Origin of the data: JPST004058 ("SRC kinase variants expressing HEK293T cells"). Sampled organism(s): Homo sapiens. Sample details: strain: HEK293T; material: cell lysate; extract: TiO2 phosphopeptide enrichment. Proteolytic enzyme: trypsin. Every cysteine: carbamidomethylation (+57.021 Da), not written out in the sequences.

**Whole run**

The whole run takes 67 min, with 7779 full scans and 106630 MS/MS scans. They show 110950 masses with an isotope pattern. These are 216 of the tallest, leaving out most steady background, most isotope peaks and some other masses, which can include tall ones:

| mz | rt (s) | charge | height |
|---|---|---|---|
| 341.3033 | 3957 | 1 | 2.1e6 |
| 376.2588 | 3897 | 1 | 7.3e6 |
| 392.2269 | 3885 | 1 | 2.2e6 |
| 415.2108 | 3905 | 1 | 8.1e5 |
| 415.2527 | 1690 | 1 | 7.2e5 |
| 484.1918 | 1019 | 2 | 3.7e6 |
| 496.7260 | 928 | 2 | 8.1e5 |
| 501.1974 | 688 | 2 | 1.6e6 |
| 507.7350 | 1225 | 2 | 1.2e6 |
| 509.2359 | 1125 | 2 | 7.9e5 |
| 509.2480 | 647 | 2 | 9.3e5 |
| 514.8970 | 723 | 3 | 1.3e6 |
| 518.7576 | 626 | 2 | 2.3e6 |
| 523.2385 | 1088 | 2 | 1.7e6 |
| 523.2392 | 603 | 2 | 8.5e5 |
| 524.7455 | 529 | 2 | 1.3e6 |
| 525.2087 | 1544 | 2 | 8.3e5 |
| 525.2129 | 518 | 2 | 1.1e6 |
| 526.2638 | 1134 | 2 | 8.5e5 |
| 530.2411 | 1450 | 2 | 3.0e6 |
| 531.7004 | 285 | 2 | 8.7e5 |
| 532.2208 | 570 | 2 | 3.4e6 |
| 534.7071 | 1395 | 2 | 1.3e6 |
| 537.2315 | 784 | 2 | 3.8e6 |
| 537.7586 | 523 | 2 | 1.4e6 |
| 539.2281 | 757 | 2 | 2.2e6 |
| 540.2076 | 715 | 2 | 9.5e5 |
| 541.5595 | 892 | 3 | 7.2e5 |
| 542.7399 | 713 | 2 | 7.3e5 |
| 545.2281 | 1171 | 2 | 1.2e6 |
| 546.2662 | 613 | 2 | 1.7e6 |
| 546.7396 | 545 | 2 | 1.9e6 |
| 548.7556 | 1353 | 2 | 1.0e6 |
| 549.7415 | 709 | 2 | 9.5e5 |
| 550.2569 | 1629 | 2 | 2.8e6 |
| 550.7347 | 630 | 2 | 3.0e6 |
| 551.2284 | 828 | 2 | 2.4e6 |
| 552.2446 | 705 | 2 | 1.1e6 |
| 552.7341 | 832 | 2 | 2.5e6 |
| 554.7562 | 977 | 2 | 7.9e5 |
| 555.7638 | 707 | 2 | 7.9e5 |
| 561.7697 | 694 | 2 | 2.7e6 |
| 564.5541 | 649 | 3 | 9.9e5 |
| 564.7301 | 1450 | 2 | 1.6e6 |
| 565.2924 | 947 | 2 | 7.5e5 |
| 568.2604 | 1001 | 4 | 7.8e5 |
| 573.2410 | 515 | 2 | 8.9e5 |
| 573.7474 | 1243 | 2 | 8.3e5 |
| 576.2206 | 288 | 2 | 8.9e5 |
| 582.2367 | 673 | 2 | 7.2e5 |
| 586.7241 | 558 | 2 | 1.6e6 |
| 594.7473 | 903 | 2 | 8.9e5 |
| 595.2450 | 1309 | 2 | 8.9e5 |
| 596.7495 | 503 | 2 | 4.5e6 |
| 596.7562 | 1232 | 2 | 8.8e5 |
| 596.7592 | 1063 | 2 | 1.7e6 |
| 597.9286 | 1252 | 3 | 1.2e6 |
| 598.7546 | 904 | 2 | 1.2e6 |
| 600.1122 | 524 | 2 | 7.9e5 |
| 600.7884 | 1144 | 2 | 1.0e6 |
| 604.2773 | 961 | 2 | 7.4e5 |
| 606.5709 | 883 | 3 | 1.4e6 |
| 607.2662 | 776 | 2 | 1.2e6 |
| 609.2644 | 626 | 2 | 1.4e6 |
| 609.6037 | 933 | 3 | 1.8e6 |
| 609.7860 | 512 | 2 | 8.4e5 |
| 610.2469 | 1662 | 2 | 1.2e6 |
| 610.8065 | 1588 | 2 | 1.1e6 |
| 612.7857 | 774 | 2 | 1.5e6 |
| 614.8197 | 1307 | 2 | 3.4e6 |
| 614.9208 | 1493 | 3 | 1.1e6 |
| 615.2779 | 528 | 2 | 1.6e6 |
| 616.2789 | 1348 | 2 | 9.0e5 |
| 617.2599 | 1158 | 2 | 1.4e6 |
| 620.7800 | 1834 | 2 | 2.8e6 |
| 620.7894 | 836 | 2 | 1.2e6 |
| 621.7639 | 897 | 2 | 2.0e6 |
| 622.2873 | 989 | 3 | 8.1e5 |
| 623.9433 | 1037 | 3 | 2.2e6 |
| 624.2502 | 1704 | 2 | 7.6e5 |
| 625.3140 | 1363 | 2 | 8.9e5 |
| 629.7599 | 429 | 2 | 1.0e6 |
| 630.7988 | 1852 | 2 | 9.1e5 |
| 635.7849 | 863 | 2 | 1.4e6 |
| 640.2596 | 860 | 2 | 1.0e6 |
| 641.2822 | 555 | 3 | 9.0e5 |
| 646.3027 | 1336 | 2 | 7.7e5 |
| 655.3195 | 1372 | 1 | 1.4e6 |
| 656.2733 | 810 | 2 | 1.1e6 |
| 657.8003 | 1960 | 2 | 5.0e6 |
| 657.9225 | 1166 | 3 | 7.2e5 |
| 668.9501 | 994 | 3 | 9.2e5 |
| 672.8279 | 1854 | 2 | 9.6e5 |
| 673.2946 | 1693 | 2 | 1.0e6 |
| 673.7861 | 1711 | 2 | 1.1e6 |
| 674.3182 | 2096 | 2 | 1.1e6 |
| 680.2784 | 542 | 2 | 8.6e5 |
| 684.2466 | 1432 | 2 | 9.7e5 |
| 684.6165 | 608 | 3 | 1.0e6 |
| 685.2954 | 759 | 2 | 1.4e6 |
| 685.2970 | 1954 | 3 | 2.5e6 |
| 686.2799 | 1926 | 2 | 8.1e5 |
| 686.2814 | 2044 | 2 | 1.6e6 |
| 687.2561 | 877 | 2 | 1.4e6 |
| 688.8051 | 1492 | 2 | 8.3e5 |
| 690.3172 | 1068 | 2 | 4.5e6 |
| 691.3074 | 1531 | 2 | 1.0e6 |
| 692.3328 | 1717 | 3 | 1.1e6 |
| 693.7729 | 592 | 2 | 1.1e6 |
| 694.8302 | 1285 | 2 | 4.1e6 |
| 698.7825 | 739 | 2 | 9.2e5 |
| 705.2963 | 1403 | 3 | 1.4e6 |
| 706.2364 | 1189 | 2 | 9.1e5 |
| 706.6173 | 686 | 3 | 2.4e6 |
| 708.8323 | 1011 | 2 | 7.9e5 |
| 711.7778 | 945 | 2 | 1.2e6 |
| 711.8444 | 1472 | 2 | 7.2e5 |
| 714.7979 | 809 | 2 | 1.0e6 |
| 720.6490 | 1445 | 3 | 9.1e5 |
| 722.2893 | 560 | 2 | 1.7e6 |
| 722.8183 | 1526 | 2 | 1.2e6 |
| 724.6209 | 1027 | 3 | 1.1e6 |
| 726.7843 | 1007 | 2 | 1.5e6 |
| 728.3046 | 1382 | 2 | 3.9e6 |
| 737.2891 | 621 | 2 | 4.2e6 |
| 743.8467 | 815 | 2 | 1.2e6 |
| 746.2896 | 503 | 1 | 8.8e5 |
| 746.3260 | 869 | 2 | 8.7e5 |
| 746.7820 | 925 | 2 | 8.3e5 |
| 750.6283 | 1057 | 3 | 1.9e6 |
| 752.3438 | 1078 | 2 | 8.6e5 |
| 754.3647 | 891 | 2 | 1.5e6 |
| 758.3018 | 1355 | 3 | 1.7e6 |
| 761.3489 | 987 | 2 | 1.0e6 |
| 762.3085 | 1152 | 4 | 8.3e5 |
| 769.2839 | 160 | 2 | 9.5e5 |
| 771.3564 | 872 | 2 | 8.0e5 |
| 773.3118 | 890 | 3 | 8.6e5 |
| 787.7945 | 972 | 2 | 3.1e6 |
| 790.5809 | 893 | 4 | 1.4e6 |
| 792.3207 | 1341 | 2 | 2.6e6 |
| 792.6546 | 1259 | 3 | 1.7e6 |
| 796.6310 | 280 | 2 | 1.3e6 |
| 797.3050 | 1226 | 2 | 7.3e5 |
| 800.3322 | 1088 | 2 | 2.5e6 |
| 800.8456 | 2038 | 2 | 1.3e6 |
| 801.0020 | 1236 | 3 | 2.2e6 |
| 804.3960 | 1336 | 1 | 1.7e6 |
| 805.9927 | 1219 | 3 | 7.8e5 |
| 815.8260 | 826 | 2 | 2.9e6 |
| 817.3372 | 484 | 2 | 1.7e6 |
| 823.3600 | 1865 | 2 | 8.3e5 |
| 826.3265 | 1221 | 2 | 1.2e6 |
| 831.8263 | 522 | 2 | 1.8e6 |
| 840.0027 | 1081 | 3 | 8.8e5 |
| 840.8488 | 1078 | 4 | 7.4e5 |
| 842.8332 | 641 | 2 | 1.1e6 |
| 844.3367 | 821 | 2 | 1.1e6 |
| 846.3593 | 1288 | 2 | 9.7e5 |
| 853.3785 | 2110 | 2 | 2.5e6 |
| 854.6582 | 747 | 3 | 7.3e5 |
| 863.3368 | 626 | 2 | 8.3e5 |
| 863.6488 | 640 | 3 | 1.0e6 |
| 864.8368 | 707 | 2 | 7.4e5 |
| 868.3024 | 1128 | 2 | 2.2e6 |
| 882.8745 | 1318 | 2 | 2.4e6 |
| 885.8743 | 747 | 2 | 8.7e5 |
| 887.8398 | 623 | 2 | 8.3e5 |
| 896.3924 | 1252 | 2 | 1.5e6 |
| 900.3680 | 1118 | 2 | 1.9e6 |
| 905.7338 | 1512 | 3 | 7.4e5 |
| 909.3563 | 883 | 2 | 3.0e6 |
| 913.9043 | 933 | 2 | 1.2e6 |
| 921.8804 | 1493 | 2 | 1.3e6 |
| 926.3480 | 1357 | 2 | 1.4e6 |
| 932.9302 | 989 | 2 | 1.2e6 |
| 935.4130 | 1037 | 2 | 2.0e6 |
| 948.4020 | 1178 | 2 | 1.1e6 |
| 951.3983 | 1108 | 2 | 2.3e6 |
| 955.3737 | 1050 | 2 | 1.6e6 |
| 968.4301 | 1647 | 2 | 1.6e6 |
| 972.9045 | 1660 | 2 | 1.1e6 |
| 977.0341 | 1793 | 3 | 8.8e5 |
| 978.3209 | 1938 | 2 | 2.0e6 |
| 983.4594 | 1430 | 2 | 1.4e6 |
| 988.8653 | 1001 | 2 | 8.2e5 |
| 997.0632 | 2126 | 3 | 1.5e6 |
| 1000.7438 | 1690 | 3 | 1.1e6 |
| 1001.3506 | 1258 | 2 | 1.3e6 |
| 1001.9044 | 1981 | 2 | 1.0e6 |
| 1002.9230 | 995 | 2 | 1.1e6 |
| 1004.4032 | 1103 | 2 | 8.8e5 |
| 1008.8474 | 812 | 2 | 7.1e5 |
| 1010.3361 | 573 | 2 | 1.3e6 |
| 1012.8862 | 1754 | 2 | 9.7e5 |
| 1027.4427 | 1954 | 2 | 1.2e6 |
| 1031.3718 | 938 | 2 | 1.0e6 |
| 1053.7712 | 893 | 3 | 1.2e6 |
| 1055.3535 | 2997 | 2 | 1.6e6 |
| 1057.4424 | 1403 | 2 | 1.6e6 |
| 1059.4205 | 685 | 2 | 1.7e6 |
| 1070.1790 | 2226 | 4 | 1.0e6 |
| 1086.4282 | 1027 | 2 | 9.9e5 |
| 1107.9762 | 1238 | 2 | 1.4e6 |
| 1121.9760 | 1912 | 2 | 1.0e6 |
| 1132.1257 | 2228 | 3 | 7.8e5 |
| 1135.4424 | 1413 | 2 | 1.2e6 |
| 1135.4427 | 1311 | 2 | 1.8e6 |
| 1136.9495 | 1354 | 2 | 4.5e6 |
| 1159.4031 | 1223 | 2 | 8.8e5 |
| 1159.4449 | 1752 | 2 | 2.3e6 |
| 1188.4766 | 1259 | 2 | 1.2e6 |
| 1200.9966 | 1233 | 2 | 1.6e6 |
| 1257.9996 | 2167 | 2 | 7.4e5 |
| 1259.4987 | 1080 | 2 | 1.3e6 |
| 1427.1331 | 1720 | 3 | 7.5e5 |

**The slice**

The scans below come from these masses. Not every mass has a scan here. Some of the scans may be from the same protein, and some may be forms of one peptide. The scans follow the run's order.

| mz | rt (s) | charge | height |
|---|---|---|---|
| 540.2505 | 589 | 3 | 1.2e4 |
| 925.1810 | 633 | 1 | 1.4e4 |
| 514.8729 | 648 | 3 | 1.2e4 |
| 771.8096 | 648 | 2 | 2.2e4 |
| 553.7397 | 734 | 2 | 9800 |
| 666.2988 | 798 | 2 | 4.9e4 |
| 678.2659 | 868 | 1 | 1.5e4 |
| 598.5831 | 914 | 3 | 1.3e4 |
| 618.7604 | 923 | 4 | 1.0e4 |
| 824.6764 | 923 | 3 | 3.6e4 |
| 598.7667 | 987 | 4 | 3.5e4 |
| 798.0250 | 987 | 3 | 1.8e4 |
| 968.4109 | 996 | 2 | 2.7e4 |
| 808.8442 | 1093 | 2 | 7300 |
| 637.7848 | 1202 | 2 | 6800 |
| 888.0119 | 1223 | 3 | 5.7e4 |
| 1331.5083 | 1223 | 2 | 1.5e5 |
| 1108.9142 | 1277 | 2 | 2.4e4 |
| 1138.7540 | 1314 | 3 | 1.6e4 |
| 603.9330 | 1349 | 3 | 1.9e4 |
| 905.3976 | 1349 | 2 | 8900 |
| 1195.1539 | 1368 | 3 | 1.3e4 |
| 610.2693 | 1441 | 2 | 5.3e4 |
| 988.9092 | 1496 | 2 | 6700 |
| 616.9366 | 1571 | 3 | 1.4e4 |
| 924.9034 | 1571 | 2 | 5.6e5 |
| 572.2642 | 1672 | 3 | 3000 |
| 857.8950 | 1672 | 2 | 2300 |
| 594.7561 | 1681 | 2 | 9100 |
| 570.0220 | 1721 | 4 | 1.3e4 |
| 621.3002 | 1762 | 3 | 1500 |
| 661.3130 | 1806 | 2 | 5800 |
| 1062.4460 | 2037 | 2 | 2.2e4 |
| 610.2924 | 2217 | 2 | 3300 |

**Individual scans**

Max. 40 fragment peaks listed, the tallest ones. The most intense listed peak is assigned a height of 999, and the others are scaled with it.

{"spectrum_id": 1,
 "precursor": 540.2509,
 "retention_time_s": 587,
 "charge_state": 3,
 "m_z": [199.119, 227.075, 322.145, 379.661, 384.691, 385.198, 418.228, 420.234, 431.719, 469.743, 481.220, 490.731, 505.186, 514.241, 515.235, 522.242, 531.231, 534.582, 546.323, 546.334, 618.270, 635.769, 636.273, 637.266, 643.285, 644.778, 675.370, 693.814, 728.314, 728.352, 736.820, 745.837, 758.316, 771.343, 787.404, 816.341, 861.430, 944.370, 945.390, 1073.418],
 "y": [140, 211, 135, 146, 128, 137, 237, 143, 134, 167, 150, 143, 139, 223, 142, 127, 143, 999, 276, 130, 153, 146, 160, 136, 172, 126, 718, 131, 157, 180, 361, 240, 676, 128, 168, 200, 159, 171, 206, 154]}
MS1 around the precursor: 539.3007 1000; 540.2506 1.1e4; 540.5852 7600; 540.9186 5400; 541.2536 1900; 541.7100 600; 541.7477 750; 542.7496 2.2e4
Proposed sequence: RPMEEDGEEKSPSK, probability 99%
From: Interleukin enhancer-binding factor 3 (ILF3, Q12906)
Fragment ions:
534.582 prec-NH3(3+)
675.370 y6
758.316 b6
736.820 b13(2+)
546.323 y5
418.228 y4
514.241 b4
643.285 b5
944.370 b8
636.273 b11-NH3(2+)
861.430 y8
728.314 b13-NH3(2+)
1073.418 b9
379.661 b6(2+)
635.769 b11-H2O(2+)
385.198 b3
322.145 b5(2+)
644.778 b11(2+)

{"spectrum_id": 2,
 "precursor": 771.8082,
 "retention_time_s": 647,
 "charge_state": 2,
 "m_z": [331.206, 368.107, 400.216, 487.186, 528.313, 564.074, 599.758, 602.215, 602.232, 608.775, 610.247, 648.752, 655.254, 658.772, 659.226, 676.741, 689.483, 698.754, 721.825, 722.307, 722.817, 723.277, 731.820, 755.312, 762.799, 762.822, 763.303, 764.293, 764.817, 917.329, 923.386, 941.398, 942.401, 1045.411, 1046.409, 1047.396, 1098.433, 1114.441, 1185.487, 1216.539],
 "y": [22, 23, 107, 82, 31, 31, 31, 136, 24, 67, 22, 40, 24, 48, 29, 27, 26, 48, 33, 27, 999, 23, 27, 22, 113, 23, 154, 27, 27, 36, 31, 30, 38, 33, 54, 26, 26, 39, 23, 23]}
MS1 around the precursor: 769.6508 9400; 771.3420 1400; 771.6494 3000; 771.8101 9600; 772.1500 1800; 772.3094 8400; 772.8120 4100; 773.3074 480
Proposed sequence: PMEEDGEEKS[Phospho]PSK, probability 85%; PMEEDGEEKSPS[Phospho]K, probability 10%
The peaks do not settle the modification site.
From: Interleukin enhancer-binding factor 3 (ILF3, Q12906)
Fragment ions (best match):
722.817 prec-H3PO4(2+)
763.303 prec-NH3(2+)
602.215 b5
762.799 prec-H2O(2+)
400.216 y4-H3PO4
487.186 b4
608.775 y11-H3PO4(2+)
698.754 b12(2+)
648.752 y11-H2O(2+)
1114.441 b10-H3PO4
917.329 b8
1045.411 b9
528.313 y5-H3PO4
923.386 y8-H2O
941.398 y8
659.226 b6
1185.487 y10
723.277 y12(2+)
1216.539 y11-H3PO4

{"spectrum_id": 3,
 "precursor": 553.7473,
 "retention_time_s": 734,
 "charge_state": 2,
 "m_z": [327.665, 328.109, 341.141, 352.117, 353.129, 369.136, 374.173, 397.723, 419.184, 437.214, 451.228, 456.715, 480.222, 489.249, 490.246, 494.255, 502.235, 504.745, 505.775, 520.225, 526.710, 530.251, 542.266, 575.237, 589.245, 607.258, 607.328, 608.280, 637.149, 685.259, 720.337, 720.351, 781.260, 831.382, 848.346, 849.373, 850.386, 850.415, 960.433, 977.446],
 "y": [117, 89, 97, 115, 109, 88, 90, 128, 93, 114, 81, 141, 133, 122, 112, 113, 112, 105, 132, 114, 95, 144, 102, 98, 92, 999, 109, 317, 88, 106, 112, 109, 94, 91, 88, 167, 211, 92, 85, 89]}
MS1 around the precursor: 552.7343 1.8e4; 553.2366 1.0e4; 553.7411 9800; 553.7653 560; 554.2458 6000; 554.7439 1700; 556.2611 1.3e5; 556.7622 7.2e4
Proposed sequence: EQELSEEDK, probability 99%
From: 26S proteasome non-ATPase regulatory subunit 2 (PSMD2, Q13200)
Fragment ions:
607.258 y5
849.373 y7
480.222 y8-H2O(2+)
520.225 y4
720.337 y6
589.245 y5-H2O
831.382 y7-H2O
977.446 y8
369.136 b3-H2O
960.433 y8-NH3

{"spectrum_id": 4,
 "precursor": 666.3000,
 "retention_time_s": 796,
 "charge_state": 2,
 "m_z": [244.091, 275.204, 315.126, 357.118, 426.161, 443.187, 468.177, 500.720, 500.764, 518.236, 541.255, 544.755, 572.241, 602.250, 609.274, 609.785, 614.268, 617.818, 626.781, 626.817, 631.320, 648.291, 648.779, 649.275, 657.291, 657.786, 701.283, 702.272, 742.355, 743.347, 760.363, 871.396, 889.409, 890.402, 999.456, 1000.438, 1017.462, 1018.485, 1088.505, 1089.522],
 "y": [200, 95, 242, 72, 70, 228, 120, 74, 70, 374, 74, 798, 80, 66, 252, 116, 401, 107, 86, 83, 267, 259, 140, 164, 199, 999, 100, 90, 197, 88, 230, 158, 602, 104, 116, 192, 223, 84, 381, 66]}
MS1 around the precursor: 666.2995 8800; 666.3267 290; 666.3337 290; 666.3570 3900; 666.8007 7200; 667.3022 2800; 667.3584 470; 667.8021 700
Proposed sequence: NEAQEEIY[Phospho]KK, probability 99%
From: Nucleolar GTP-binding protein 2 (GNL2, Q13823)
Fragment ions:
657.786 prec-NH3(2+)
544.755 y8(2+)
889.409 y6
1088.505 y8
518.236 y3
631.320 y4
609.274 y9(2+)
315.126 b3
760.363 y5
443.187 b4
1017.462 y7
244.091 b2
657.291 prec-H2O(2+)
742.355 y5-H2O
1000.438 y7-NH3
871.396 y6-H2O
999.456 y7-H2O
701.283 b6
275.204 y2
743.347 y5-NH3
572.241 b5
500.720 y7-NH3(2+)
357.118 int. IY[Phospho]
426.161 b4-NH3

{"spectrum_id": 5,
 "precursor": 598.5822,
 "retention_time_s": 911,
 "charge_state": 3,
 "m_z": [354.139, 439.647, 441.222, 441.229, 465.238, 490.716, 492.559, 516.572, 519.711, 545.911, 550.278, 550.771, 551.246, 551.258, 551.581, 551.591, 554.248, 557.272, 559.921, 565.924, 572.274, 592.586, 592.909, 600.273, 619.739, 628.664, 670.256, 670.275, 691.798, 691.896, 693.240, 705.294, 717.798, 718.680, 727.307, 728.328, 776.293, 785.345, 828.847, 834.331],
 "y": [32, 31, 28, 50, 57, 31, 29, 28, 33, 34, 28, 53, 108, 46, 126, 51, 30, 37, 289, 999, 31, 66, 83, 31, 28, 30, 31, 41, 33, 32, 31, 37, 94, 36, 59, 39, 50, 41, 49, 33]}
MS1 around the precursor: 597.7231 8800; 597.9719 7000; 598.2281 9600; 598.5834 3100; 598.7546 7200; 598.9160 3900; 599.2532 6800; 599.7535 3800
Proposed sequence: HSENETS[Phospho]DREDGLPK, probability 65%; HSENET[Phospho]SDREDGLPK, probability 20%
The peaks do not settle the modification site.
From: Protein IWS1 homolog (IWS1, Q96ST2)
Fragment ions (best match):
565.924 prec-H3PO4(3+)
592.909 prec-NH3(3+)
592.586 prec-H2O(3+)
465.238 y8(2+)
828.847 y14(2+)
519.711 b9-H3PO4(2+)
354.139 b3
670.256 b12-H3PO4(2+)
550.278 y10-H3PO4(2+)

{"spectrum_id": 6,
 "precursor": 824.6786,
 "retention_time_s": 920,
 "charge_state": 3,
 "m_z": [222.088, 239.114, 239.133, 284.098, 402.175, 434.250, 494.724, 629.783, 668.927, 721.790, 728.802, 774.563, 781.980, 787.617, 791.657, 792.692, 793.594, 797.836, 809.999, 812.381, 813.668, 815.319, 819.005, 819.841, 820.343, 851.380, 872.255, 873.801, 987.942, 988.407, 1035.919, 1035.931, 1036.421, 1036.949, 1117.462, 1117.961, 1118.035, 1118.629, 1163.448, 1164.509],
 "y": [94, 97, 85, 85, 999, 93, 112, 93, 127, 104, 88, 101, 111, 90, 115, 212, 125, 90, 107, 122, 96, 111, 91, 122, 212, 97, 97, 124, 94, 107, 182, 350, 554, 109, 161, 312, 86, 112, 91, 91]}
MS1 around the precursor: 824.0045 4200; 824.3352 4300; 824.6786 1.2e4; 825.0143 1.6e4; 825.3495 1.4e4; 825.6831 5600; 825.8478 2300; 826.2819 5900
Proposed sequence: THYPAQQGEY[Phospho]QTHQPVY[Phospho]HK, probability 85%
From: BAG family molecular chaperone regulator 3 (BAG3, O95817)
Fragment ions:
402.175 b3
1035.931 y16(2+)
1117.961 y17(2+) M+1
1117.462 y17(2+)
494.724 y7(2+)
815.319 y12-NH3(2+)
721.790 y10-H2O(2+)
851.380 y6
239.114 b2
819.005 prec-NH3(3+)
1163.448 b18(2+)

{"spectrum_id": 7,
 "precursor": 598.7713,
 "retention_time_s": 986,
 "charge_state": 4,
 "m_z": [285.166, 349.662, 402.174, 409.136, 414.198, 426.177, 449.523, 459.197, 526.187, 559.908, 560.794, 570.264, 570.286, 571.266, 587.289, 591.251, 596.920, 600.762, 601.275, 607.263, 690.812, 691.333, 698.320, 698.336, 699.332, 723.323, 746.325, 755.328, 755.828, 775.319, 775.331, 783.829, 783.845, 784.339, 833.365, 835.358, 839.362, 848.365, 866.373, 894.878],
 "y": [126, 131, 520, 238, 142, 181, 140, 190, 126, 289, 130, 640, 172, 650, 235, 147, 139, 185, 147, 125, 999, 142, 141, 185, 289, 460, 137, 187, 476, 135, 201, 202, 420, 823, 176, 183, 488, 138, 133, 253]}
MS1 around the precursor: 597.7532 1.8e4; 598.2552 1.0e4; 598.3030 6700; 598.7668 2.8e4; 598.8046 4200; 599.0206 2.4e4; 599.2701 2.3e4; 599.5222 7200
Proposed sequence: THYPAQQGEYQTHQPVY[Phospho]HK, probability 90%
From: BAG family molecular chaperone regulator 3 (BAG3, O95817)
Fragment ions:
690.812 y10(2+)
570.264 b5
402.174 b3
839.362 y13-NH3(2+)
723.323 y5
783.845 y12(2+)
775.331 y12-NH3(2+)
755.328 y11(2+)
600.762 y9-NH3(2+)
835.358 b14(2+)
698.320 b6
746.325 y11-H2O(2+)
866.373 b8-NH3
349.662 b6(2+)

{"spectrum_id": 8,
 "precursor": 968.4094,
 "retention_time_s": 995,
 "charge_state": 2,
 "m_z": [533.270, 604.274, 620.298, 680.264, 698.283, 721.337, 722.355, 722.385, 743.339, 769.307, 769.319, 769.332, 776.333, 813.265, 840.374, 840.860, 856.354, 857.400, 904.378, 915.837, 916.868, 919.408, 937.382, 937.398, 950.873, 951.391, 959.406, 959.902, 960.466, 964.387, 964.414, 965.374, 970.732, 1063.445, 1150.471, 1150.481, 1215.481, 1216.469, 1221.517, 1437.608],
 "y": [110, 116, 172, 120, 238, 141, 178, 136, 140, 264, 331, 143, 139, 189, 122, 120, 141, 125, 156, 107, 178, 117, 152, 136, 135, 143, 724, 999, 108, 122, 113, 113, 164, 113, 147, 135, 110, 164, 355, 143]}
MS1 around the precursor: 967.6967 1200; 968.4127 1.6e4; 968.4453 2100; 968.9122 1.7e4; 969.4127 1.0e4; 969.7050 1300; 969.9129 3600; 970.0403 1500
Proposed sequence: QQEGGSQASVY[Phospho]TSATEGR, probability 90%
From: Activating molecule in BECN1-regulated autophagy protein 1 (AMBRA1, Q9C0C7)
Fragment ions:
959.902 prec-NH3(2+)
959.406 prec-H2O(2+)
1221.517 y11
769.307 b8-NH3
698.283 b7-NH3
620.298 y6
904.378 y17(2+)
721.337 y7
856.354 b9-NH3
1150.481 y10
964.387 y8
919.408 prec-H3PO4(2+)
1063.445 y9
533.270 y5
1215.481 b11

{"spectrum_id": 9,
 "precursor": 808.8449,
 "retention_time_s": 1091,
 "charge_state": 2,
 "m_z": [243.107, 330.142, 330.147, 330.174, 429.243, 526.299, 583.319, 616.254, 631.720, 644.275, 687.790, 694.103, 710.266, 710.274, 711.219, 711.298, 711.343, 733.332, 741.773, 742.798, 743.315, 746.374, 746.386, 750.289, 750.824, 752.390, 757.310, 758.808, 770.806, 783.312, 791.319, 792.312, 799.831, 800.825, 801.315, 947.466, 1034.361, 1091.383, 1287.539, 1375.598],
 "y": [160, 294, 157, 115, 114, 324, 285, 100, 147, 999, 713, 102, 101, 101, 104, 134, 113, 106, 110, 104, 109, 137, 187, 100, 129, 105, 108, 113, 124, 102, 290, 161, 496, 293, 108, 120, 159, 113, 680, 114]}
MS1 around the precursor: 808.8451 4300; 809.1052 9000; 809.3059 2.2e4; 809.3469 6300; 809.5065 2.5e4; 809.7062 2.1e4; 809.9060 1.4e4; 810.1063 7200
Proposed sequence: NQSPY[Phospho]SNYGPPQGK, probability 98%
From: Interleukin enhancer-binding factor 3 (ILF3, Q12906)
Fragment ions:
644.275 y11(2+)
687.790 y12(2+)
1287.539 y11
799.831 prec-H2O(2+)
526.299 y5
330.142 b3
583.319 y6
746.386 y7
243.107 b2
1034.361 b8
947.466 y9
429.243 y4
1091.383 b9
743.315 y13-NH3(2+)

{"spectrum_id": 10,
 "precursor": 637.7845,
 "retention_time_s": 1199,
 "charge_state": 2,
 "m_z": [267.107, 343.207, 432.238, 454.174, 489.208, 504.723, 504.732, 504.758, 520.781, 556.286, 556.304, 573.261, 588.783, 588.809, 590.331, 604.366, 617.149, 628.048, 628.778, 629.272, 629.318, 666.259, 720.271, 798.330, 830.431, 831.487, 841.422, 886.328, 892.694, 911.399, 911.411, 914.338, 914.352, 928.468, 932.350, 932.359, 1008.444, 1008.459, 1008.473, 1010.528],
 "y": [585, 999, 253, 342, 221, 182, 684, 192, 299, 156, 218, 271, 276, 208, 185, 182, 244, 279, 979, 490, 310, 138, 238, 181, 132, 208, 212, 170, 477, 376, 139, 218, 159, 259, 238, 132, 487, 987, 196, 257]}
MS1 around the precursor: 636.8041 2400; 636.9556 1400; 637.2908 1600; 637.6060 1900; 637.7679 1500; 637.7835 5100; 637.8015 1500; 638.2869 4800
Proposed sequence: EHPIY[Phospho]PDPAR, probability 99%
From: Activating molecule in BECN1-regulated autophagy protein 1 (AMBRA1, Q9C0C7)
Fragment ions:
343.207 y3
1008.459 y8
628.778 prec-H2O(2+)
504.732 y8(2+)
267.107 b2
629.272 prec-NH3(2+)
911.399 y7
454.174 int. PIY[Phospho]
588.783 prec-H3PO4(2+)
573.261 y9(2+)
720.271 b5
914.338 b7-H2O
798.330 y6
666.259 int. PIY[Phospho]PD
932.359 b7

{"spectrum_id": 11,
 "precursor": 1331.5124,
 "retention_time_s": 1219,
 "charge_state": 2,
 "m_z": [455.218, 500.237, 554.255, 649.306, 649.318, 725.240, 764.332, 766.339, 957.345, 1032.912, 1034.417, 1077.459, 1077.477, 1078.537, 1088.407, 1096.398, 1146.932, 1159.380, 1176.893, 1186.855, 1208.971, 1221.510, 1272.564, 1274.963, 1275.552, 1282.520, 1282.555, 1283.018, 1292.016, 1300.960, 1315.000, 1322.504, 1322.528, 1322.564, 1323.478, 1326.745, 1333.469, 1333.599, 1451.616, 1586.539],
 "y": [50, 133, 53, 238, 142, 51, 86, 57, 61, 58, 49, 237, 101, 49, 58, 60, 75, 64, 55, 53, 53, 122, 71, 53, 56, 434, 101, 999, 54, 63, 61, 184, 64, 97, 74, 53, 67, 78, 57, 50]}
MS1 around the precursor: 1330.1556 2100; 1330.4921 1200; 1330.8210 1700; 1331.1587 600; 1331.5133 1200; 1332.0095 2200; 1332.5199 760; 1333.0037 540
Proposed sequence: LQEEGGGS[Phospho]DEEETGSPSEDGMQSAR, probability 90%
From: Periodic tryptophan protein 1 homolog (PWP1, Q13610)
Fragment ions:
1283.018 prec-H3PO4(2+) M+1
1282.520 prec-H3PO4(2+)
649.306 y6
1077.459 y10
1322.504 prec-H2O(2+)
500.237 b4
1221.510 y12
1322.564 y13
764.332 y7
1032.912 y21-H3PO4(2+)
1451.616 y14
1274.963 y24(2+)

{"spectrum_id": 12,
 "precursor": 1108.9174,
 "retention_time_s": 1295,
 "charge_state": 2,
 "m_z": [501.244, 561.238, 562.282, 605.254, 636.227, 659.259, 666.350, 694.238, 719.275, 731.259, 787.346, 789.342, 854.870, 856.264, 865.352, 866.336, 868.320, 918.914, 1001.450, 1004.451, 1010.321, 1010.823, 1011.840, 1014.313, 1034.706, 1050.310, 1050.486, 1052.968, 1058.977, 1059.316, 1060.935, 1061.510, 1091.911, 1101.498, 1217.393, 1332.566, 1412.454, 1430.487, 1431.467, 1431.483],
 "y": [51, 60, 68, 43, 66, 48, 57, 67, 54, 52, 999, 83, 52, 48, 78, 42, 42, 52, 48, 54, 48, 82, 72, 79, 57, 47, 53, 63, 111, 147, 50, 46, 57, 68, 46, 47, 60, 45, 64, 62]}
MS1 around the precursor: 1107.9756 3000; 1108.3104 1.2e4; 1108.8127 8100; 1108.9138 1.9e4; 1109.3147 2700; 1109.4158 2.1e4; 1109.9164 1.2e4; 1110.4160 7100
Proposed sequence: GSSEQAES[Phospho]DNMDVPPEDDSK, probability 45%; GSS[Phospho]EQAESDNMDVPPEDDSK, probability 10%; GS[Phospho]SEQAESDNMDVPPEDDSK, probability 5%
The peaks do not settle the modification site.
From: Interleukin enhancer-binding factor 3 (ILF3, Q12906), if the peptide is right
Fragment ions (best match):
787.346 y7
1431.483 b13 M+1
1412.454 b13-H2O
856.264 b8
1001.450 y9
1430.487 b13

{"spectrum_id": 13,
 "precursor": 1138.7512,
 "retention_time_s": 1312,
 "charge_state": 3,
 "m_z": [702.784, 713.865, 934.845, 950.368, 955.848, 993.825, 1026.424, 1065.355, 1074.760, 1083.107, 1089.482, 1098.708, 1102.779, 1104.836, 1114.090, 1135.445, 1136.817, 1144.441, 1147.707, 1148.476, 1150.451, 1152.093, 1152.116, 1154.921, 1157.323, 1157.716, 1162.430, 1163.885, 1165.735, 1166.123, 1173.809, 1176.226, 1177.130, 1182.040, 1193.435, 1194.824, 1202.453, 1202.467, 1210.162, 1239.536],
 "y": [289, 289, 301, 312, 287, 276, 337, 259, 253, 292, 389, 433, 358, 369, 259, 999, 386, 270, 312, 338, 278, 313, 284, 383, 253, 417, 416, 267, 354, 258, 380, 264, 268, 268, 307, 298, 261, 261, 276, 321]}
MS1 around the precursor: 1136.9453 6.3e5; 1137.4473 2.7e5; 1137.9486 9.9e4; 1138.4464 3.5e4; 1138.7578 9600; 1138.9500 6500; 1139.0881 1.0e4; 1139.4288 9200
Proposed sequence: no confident match

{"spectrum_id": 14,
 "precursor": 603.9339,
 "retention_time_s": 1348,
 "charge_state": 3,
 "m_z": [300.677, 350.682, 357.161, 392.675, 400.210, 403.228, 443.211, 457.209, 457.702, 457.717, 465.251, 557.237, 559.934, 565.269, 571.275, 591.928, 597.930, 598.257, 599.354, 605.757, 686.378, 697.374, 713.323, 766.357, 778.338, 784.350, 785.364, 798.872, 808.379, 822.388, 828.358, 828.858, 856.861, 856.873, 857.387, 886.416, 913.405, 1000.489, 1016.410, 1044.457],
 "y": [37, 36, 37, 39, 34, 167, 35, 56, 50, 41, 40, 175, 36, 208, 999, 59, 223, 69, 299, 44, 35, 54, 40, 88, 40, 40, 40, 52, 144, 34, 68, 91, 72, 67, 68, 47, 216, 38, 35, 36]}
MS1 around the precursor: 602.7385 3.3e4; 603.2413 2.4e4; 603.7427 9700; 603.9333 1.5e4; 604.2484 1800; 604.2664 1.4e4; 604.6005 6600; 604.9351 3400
Proposed sequence: PGTGRDEAEMS[Phospho]PVVER, probability 99%
From: Paralemmin-3 (PALM3, A6NDB9)
Fragment ions:
571.275 prec-H3PO4(3+)
599.354 y5
597.930 prec-H2O(3+)
913.405 b9
557.237 b11-H3PO4(2+)
403.228 y3
828.858 y14(2+) M+1
766.357 y6
598.257 prec-NH3(3+)
828.358 y14(2+)
856.873 y15(2+)
457.209 b9(2+)
605.757 b12-H3PO4(2+)
713.323 b7
784.350 b8
392.675 b8(2+)
357.161 b7(2+)
1044.457 b10
400.210 y7-H3PO4(2+)

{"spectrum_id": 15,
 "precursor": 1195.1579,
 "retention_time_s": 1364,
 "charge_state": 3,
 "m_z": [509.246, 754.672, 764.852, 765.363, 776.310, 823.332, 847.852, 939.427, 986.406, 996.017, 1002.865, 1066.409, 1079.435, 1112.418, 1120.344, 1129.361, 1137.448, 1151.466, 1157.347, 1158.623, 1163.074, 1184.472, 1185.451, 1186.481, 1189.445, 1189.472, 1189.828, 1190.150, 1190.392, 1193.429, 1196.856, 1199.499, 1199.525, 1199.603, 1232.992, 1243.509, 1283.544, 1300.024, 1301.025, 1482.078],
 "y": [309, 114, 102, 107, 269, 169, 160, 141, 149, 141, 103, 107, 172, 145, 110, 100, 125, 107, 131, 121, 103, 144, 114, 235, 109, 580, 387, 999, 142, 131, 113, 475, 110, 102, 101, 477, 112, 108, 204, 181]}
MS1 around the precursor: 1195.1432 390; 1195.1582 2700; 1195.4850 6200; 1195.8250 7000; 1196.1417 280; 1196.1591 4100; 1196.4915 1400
Proposed sequence: QGGYSQSNYNSPGSGQNYSGPPSSY[Phospho]QSSQGGYGR, probability 30%; QGGYSQSNYNSPGSGQNY[Phospho]SGPPSSYQSSQGGYGR, probability 15%
The peaks do not settle the modification site.
From: Interleukin enhancer-binding factor 3 (ILF3, Q12906), if the peptide is right
Fragment ions (best match):
1189.472 prec-NH3(3+)
1199.499 y23(2+)
509.246 y5
1186.481 b11
1482.078 y28(2+)
847.852 y16(2+)
986.406 y18(2+)
939.427 y9
1283.544 b12
1300.024 y25(2+)

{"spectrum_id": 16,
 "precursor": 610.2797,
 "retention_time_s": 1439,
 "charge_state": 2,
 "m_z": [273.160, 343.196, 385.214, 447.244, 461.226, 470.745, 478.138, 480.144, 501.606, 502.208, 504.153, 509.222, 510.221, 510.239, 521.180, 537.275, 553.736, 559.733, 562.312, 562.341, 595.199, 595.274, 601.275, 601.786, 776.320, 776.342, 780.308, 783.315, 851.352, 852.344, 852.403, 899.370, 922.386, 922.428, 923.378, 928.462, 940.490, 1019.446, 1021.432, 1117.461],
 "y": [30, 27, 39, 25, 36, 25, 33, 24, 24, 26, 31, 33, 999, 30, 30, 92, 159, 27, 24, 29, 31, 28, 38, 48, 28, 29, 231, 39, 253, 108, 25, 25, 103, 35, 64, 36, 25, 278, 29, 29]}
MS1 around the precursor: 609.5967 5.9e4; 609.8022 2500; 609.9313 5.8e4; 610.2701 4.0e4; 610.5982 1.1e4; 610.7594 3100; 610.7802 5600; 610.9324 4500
Proposed sequence: LSPAAY[Phospho]YAQR, probability 90%; LSPAAYY[Phospho]AQR, probability 5%
The peaks do not settle the modification site.
From: Activating molecule in BECN1-regulated autophagy protein 1 (AMBRA1, Q9C0C7)
Fragment ions (best match):
510.221 y8(2+)
1019.446 y8
851.352 y6
780.308 y5
553.736 y9(2+)
922.386 y7
537.275 y4
601.275 prec-H2O(2+)
478.138 int. AY[Phospho]Y
899.370 b8-H2O

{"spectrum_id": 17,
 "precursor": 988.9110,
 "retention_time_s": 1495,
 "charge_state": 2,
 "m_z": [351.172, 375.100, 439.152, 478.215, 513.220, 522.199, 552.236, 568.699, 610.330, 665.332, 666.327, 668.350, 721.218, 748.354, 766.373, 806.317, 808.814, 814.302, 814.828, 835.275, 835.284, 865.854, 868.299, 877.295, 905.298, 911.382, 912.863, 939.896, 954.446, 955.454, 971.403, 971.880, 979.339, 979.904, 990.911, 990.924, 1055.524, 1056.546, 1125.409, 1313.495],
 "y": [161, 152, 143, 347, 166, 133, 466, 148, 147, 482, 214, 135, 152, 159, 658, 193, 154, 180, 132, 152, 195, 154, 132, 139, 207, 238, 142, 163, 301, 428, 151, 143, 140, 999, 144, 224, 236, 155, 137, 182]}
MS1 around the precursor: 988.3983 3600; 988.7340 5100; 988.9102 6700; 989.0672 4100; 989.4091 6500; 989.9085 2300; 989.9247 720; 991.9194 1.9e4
Proposed sequence: HGDEIITSTTS[Phospho]NYETQT, probability 35%; HGDEIITSTTSNY[Phospho]ETQT, probability 25%; HGDEIITSTT[Phospho]SNYETQT, probability 15%; HGDEIITS[Phospho]TTSNYETQT, probability 5%
The peaks do not settle the modification site.
From: Pre-mRNA-processing-splicing factor 8 (PRPF8, Q6P2Q9)
Fragment ions (best match):
979.904 prec-H2O(2+)
766.373 b7
665.332 b6
552.236 b5
478.215 y4
954.446 b9
905.298 y7-NH3
806.317 b14-NH3(2+)
748.354 b7-H2O
439.152 b4
814.828 b14(2+)

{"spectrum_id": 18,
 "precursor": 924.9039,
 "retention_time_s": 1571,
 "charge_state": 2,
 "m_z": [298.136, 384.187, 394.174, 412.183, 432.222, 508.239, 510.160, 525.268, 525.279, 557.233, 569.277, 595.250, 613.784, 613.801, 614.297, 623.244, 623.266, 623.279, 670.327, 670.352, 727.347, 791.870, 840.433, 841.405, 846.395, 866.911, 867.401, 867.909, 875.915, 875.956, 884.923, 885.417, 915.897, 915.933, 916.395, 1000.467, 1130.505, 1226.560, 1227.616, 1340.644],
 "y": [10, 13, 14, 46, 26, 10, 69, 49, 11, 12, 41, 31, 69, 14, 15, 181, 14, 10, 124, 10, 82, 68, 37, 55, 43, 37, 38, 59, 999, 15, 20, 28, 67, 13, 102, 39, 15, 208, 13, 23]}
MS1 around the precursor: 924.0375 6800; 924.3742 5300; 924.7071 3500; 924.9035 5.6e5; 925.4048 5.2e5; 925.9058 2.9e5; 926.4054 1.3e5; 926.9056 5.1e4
Proposed sequence: S[Phospho]VENLPECGITHEQR, probability 99%
From: Isoform 2 of Phosphatidylinositol 4-kinase beta (PI4KB, Q9UBF8-2) (or a close relative)
Fragment ions:
875.915 prec-H3PO4(2+)
1226.560 y10
623.244 b5
670.327 y5
916.395 prec-NH3(2+)
727.347 y12(2+)
613.784 y10(2+)
510.160 b4
791.870 y13(2+)
915.897 prec-H2O(2+)
841.405 y14(2+)
525.268 b5-H3PO4
412.183 b4-H3PO4
569.277 y4
1000.467 y8
840.433 y7
595.250 a5
432.222 y3

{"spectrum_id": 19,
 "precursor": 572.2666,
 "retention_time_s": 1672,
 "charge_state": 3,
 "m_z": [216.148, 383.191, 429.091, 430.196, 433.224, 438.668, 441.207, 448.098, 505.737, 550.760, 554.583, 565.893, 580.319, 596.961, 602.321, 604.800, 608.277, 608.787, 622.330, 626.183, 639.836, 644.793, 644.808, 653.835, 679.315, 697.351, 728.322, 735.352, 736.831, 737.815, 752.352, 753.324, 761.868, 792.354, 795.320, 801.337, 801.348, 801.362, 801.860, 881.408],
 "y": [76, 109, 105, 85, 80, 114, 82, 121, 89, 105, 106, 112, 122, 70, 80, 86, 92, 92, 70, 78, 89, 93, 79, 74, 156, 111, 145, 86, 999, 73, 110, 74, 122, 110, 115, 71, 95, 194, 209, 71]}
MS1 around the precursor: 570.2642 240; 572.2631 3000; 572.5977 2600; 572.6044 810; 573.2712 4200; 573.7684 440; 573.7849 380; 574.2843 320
Proposed sequence: LEDAADVY[Phospho]RGLQER, probability 90%
From: N-alpha-acetyltransferase 15, NatA auxiliary subunit (NAA15, Q9BXJ9)
Fragment ions:
736.831 y12(2+)
679.315 y11(2+)
728.322 y12-NH3(2+)
792.354 y13-H2O(2+)
550.760 y8(2+)
801.348 y13(2+)
608.277 y9(2+)
602.321 y5

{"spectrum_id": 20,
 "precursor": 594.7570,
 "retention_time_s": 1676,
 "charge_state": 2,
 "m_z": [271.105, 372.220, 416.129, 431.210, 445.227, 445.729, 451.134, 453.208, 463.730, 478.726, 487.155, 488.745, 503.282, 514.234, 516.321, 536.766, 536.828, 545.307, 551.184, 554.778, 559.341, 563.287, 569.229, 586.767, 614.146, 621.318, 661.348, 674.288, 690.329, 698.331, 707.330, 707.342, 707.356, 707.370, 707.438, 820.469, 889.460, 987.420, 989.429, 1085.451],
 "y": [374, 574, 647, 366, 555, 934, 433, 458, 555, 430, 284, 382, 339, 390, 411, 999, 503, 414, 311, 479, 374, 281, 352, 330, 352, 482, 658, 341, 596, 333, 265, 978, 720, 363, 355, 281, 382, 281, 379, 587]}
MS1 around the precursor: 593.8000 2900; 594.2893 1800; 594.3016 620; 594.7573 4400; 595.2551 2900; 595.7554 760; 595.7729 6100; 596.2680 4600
Proposed sequence: NSS[Phospho]ISGPFGSR, probability 95%
From: Periodic tryptophan protein 1 homolog (PWP1, Q13610)
Fragment ions:
707.342 y7
690.329 y7-NH3
445.227 y9-H3PO4(2+)
488.745 y10-H3PO4(2+)
889.460 y9-H3PO4
271.105 b3-H3PO4
551.184 b5-H2O
563.287 y5
987.420 y9

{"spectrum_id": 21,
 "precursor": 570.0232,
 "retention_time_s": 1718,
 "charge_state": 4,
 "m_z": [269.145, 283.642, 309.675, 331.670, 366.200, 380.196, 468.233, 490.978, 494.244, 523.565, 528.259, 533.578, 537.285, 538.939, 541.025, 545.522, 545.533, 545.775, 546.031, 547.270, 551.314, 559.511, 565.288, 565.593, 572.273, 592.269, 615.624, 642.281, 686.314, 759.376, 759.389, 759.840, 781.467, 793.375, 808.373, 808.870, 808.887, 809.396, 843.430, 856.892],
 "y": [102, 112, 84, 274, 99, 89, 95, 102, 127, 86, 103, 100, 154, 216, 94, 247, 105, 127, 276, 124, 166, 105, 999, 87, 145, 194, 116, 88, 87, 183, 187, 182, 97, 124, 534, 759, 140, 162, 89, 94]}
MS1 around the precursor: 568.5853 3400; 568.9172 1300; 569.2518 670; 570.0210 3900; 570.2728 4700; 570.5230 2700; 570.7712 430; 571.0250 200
Proposed sequence: HRAEAPPLEREDS[Phospho]GTFSLGK, probability 60%; HRAEAPPLEREDSGT[Phospho]FSLGK, probability 25%; HRAEAPPLEREDSGTFS[Phospho]LGK, probability 5%
The peaks do not settle the modification site.
From: Interferon-inducible double-stranded RNA-dependent protein kinase activator A (PRKRA, O75569)
Fragment ions (best match):
565.288 b5
808.870 y14(2+) M+1
808.373 y14(2+)
331.670 b6(2+)
759.389 b7
759.376 y14-H3PO4(2+)
759.840 y13(2+)
551.314 y5
537.285 a5
494.244 b4
547.270 b5-H2O
545.533 prec-H3PO4(4+)
856.892 y15(2+)
380.196 b7(2+)
843.430 y16-H3PO4(2+)
523.565 b13(3+)

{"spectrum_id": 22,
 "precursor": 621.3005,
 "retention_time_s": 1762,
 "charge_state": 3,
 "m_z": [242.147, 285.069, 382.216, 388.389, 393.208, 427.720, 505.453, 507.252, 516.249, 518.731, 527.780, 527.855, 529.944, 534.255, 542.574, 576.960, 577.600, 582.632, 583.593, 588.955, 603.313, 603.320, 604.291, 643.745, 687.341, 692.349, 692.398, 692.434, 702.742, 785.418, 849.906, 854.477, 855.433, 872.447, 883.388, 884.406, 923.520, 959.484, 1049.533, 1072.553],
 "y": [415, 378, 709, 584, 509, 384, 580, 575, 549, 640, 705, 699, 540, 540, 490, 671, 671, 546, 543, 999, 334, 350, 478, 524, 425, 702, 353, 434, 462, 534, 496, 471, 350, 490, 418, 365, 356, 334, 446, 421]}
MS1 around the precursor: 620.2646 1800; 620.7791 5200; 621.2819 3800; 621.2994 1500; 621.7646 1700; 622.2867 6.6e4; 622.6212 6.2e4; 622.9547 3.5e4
Proposed sequence: LHNQQALSSS[Phospho]IEEGLR, probability 85%
From: E3 ubiquitin-protein ligase RING1 (RING1, Q06587)
Fragment ions:
692.349 b6
785.418 y7-H3PO4
393.208 y7-H3PO4(2+)
872.447 y8-H3PO4
604.291 b5-NH3
1072.553 y10-H3PO4
883.388 y7
603.313 y5
959.484 y9-H3PO4

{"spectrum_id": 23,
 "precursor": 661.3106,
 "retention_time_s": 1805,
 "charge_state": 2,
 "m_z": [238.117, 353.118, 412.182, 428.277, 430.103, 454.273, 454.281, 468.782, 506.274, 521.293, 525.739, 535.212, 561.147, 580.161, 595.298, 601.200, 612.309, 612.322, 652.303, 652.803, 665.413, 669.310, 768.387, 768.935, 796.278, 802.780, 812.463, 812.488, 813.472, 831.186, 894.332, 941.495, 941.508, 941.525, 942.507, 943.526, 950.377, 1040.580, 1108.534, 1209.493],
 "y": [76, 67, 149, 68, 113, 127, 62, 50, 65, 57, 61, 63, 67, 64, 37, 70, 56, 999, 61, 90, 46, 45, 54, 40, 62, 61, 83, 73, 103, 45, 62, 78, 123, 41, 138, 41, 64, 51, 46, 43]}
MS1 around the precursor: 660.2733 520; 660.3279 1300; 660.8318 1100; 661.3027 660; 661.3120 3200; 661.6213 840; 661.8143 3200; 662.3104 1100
Proposed sequence: S[Phospho]NVESALSHGLK, probability 90%
From: Nucleolar protein 8 (NOL8, Q76FK4)
Fragment ions:
612.322 prec-H3PO4(2+)
412.182 b4-H3PO4
942.507 y9 M+1
941.508 y9
652.803 prec-NH3(2+)
812.463 y8
353.118 a3
580.161 b5-NH3
454.281 y4
652.303 prec-H2O(2+)
1040.580 y10

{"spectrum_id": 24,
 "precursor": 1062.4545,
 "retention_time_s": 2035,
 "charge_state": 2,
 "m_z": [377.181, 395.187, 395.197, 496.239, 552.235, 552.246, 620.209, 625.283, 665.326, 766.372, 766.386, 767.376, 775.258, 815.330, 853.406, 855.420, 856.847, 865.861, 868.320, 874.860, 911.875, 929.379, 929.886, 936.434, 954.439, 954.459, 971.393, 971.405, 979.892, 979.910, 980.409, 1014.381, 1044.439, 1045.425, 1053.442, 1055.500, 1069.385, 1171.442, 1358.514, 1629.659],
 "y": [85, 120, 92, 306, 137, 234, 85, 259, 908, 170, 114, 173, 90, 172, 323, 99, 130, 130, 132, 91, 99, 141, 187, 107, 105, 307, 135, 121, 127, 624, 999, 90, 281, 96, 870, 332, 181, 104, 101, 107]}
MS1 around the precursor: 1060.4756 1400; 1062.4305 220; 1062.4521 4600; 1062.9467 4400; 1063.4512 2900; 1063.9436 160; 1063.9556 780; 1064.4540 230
Proposed sequence: HGDEIITSTTSNY[Phospho]ETQTF, probability 65%; HGDEIITSTTS[Phospho]NYETQTF, probability 25%
The peaks do not settle the modification site.
From: Pre-mRNA-processing-splicing factor 8 (PRPF8, Q6P2Q9)
Fragment ions (best match):
980.409 b17(2+) M+1
665.326 b6
1053.442 prec-H2O(2+)
979.910 b17(2+)
1055.500 b10
853.406 b8
954.459 b9
496.239 y4
625.283 y5
552.246 b5
929.886 b16(2+) M+1
1069.385 y8
766.372 b7
929.379 b16(2+)
971.393 b17-NH3(2+)
868.320 y6
856.847 b15-NH3(2+)
936.434 b9-H2O
1358.514 y11
395.197 y3
377.181 y3-H2O

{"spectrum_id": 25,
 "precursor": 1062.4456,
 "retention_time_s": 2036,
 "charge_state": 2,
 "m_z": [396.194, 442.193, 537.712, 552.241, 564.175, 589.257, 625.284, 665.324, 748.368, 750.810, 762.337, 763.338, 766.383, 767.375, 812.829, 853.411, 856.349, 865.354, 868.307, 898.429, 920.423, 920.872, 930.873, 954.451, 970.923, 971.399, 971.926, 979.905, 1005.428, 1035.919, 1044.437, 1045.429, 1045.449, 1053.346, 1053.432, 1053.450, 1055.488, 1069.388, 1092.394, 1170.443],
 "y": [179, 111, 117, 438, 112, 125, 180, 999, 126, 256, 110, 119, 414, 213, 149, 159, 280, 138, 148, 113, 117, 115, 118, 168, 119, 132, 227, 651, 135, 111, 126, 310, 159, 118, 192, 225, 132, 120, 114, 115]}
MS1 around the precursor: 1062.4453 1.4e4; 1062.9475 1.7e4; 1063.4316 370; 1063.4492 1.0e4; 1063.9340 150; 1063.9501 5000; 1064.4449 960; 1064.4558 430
Proposed sequence: HGDEIITSTTSNY[Phospho]ETQTF, probability 55%; HGDEIITSTTS[Phospho]NYETQTF, probability 40%
The peaks do not settle the modification site.
From: Pre-mRNA-processing-splicing factor 8 (PRPF8, Q6P2Q9)
Fragment ions (best match):
665.324 b6
979.905 b17(2+)
552.241 b5
766.383 b7
856.349 b15-H2O(2+)
1053.432 prec-H2O(2+)
625.284 y5
954.451 b9
853.411 b8
868.307 y6
865.354 b15(2+)
971.399 b17-NH3(2+)
1055.488 b10
748.368 b7-H2O
1069.388 y8
1170.443 y9
920.872 b16-NH3(2+)

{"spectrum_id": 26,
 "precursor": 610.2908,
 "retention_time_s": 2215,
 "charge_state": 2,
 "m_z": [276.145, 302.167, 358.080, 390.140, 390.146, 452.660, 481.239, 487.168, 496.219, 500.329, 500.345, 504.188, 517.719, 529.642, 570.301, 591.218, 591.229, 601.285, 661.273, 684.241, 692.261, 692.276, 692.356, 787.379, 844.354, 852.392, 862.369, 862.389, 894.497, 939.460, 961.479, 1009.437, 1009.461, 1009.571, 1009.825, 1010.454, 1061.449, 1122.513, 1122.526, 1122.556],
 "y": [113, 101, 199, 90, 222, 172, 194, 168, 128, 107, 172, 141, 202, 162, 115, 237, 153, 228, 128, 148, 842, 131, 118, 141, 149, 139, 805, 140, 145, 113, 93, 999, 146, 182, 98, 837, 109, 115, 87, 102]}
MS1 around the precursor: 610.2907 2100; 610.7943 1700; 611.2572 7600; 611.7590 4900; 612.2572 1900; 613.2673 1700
Proposed sequence: PIFGLTSNY[Phospho]K, probability 99%
From: Protein IWS1 homolog (IWS1, Q96ST2)
Fragment ions:
1009.437 y8
692.261 y5
862.369 y7
591.218 y4
601.285 prec-H2O(2+)
358.080 int. NY[Phospho]
487.168 y3-NH3
844.354 y7-H2O
504.188 y3
496.219 y8-H2O(2+)
390.140 y2
1122.526 y9

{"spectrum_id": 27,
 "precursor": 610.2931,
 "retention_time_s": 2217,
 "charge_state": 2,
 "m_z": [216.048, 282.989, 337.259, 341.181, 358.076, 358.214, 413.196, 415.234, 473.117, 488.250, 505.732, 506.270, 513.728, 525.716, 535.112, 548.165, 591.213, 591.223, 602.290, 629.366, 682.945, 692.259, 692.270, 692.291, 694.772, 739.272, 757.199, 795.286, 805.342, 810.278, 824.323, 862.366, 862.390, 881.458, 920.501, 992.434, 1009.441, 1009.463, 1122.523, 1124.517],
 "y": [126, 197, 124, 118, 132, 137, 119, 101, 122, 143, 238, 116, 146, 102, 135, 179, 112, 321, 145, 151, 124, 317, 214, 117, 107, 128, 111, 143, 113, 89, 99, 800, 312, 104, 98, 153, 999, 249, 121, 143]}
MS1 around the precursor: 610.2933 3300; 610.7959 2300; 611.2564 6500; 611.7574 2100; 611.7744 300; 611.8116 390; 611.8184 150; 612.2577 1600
The same precursor as scan 26 and at about the same time. Recurring here: that scan's y4, y5, y7, y8 and y9.
Proposed sequence: PIFGLTSNY[Phospho]K, probability 99%
From: Protein IWS1 homolog (IWS1, Q96ST2)
Fragment ions:
1009.441 y8
862.366 y7
692.270 y5
629.366 b6
358.214 b3
1122.523 y9
805.342 y6
591.213 y4
415.234 b4

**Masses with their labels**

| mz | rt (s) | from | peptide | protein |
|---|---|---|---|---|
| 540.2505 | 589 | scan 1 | RPMEEDGEEKSPSK | ILF3 |
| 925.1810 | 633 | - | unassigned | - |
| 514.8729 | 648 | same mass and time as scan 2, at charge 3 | PMEEDGEEKS[Phospho]PSK (site uncertain) | ILF3 |
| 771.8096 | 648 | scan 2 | PMEEDGEEKS[Phospho]PSK (site uncertain) | ILF3 |
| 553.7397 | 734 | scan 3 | EQELSEEDK | PSMD2 |
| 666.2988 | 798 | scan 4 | NEAQEEIY[Phospho]KK | GNL2 |
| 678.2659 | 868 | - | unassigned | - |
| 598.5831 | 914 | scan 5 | HSENETS[Phospho]DREDGLPK (site uncertain) | IWS1 |
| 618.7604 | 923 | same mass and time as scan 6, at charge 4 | THYPAQQGEY[Phospho]QTHQPVY[Phospho]HK | BAG3 |
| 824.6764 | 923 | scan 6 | THYPAQQGEY[Phospho]QTHQPVY[Phospho]HK | BAG3 |
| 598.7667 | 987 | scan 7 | THYPAQQGEYQTHQPVY[Phospho]HK | BAG3 |
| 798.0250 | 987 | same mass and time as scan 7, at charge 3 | THYPAQQGEYQTHQPVY[Phospho]HK | BAG3 |
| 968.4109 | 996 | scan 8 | QQEGGSQASVY[Phospho]TSATEGR | AMBRA1 |
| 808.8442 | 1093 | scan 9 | NQSPY[Phospho]SNYGPPQGK | ILF3 |
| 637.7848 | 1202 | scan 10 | EHPIY[Phospho]PDPAR | AMBRA1 |
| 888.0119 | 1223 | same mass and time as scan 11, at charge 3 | LQEEGGGS[Phospho]DEEETGSPSEDGMQSAR | PWP1 |
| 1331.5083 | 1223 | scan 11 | LQEEGGGS[Phospho]DEEETGSPSEDGMQSAR | PWP1 |
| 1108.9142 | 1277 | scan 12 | GSSEQAES[Phospho]DNMDVPPEDDSK (only a guess) | ILF3, if the peptide is right |
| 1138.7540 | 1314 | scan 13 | unassigned | - |
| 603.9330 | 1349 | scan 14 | PGTGRDEAEMS[Phospho]PVVER | PALM3 |
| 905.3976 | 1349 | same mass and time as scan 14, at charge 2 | PGTGRDEAEMS[Phospho]PVVER | PALM3 |
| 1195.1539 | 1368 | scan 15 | QGGYSQSNYNSPGSGQNYSGPPSSY[Phospho]QSSQGGYGR (only a guess) | ILF3, if the peptide is right |
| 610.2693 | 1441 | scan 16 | LSPAAY[Phospho]YAQR (site uncertain) | AMBRA1 |
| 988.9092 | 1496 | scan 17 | HGDEIITSTTS[Phospho]NYETQT (site uncertain) | PRPF8 |
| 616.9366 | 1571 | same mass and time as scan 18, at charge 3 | S[Phospho]VENLPECGITHEQR | PI4KB (or a close relative) |
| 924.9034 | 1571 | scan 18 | S[Phospho]VENLPECGITHEQR | PI4KB (or a close relative) |
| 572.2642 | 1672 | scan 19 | LEDAADVY[Phospho]RGLQER | NAA15 |
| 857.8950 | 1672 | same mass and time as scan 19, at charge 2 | LEDAADVY[Phospho]RGLQER | NAA15 |
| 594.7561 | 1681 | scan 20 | NSS[Phospho]ISGPFGSR | PWP1 |
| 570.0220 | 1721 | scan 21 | HRAEAPPLEREDS[Phospho]GTFSLGK (site uncertain) | PRKRA |
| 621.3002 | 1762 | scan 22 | LHNQQALSSS[Phospho]IEEGLR | RING1 |
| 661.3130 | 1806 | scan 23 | S[Phospho]NVESALSHGLK | NOL8 |
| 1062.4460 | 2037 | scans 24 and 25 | HGDEIITSTTSNY[Phospho]ETQTF (site uncertain) | PRPF8 |
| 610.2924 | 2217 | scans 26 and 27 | PIFGLTSNY[Phospho]K | IWS1 |

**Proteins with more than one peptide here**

- Scans 1, 2 and 9: 3 peptides of Interleukin enhancer-binding factor 3 (ILF3, Q12906). These scans cover residues 372-385 and 760-773 of its 894 residues. Scans 12 and 15 may belong here too.
- Scans 5, 26 and 27: 2 peptides of Protein IWS1 homolog (IWS1, Q96ST2). These scans cover residues 48-62 and 688-697 of its 819 residues.
- Scans 8, 10 and 16: 3 peptides of Activating molecule in BECN1-regulated autophagy protein 1 (AMBRA1, Q9C0C7). These scans cover residues 453-470 and 711-730 of its 1298 residues.
- Scans 11 and 20: 2 peptides of Periodic tryptophan protein 1 homolog (PWP1, Q13610). These scans cover residues 43-67 and 483-493 of its 501 residues.
- Scans 17, 24 and 25: 2 peptides of Pre-mRNA-processing-splicing factor 8 (PRPF8, Q6P2Q9). These scans cover residues 2050-2067 of its 2335 residues.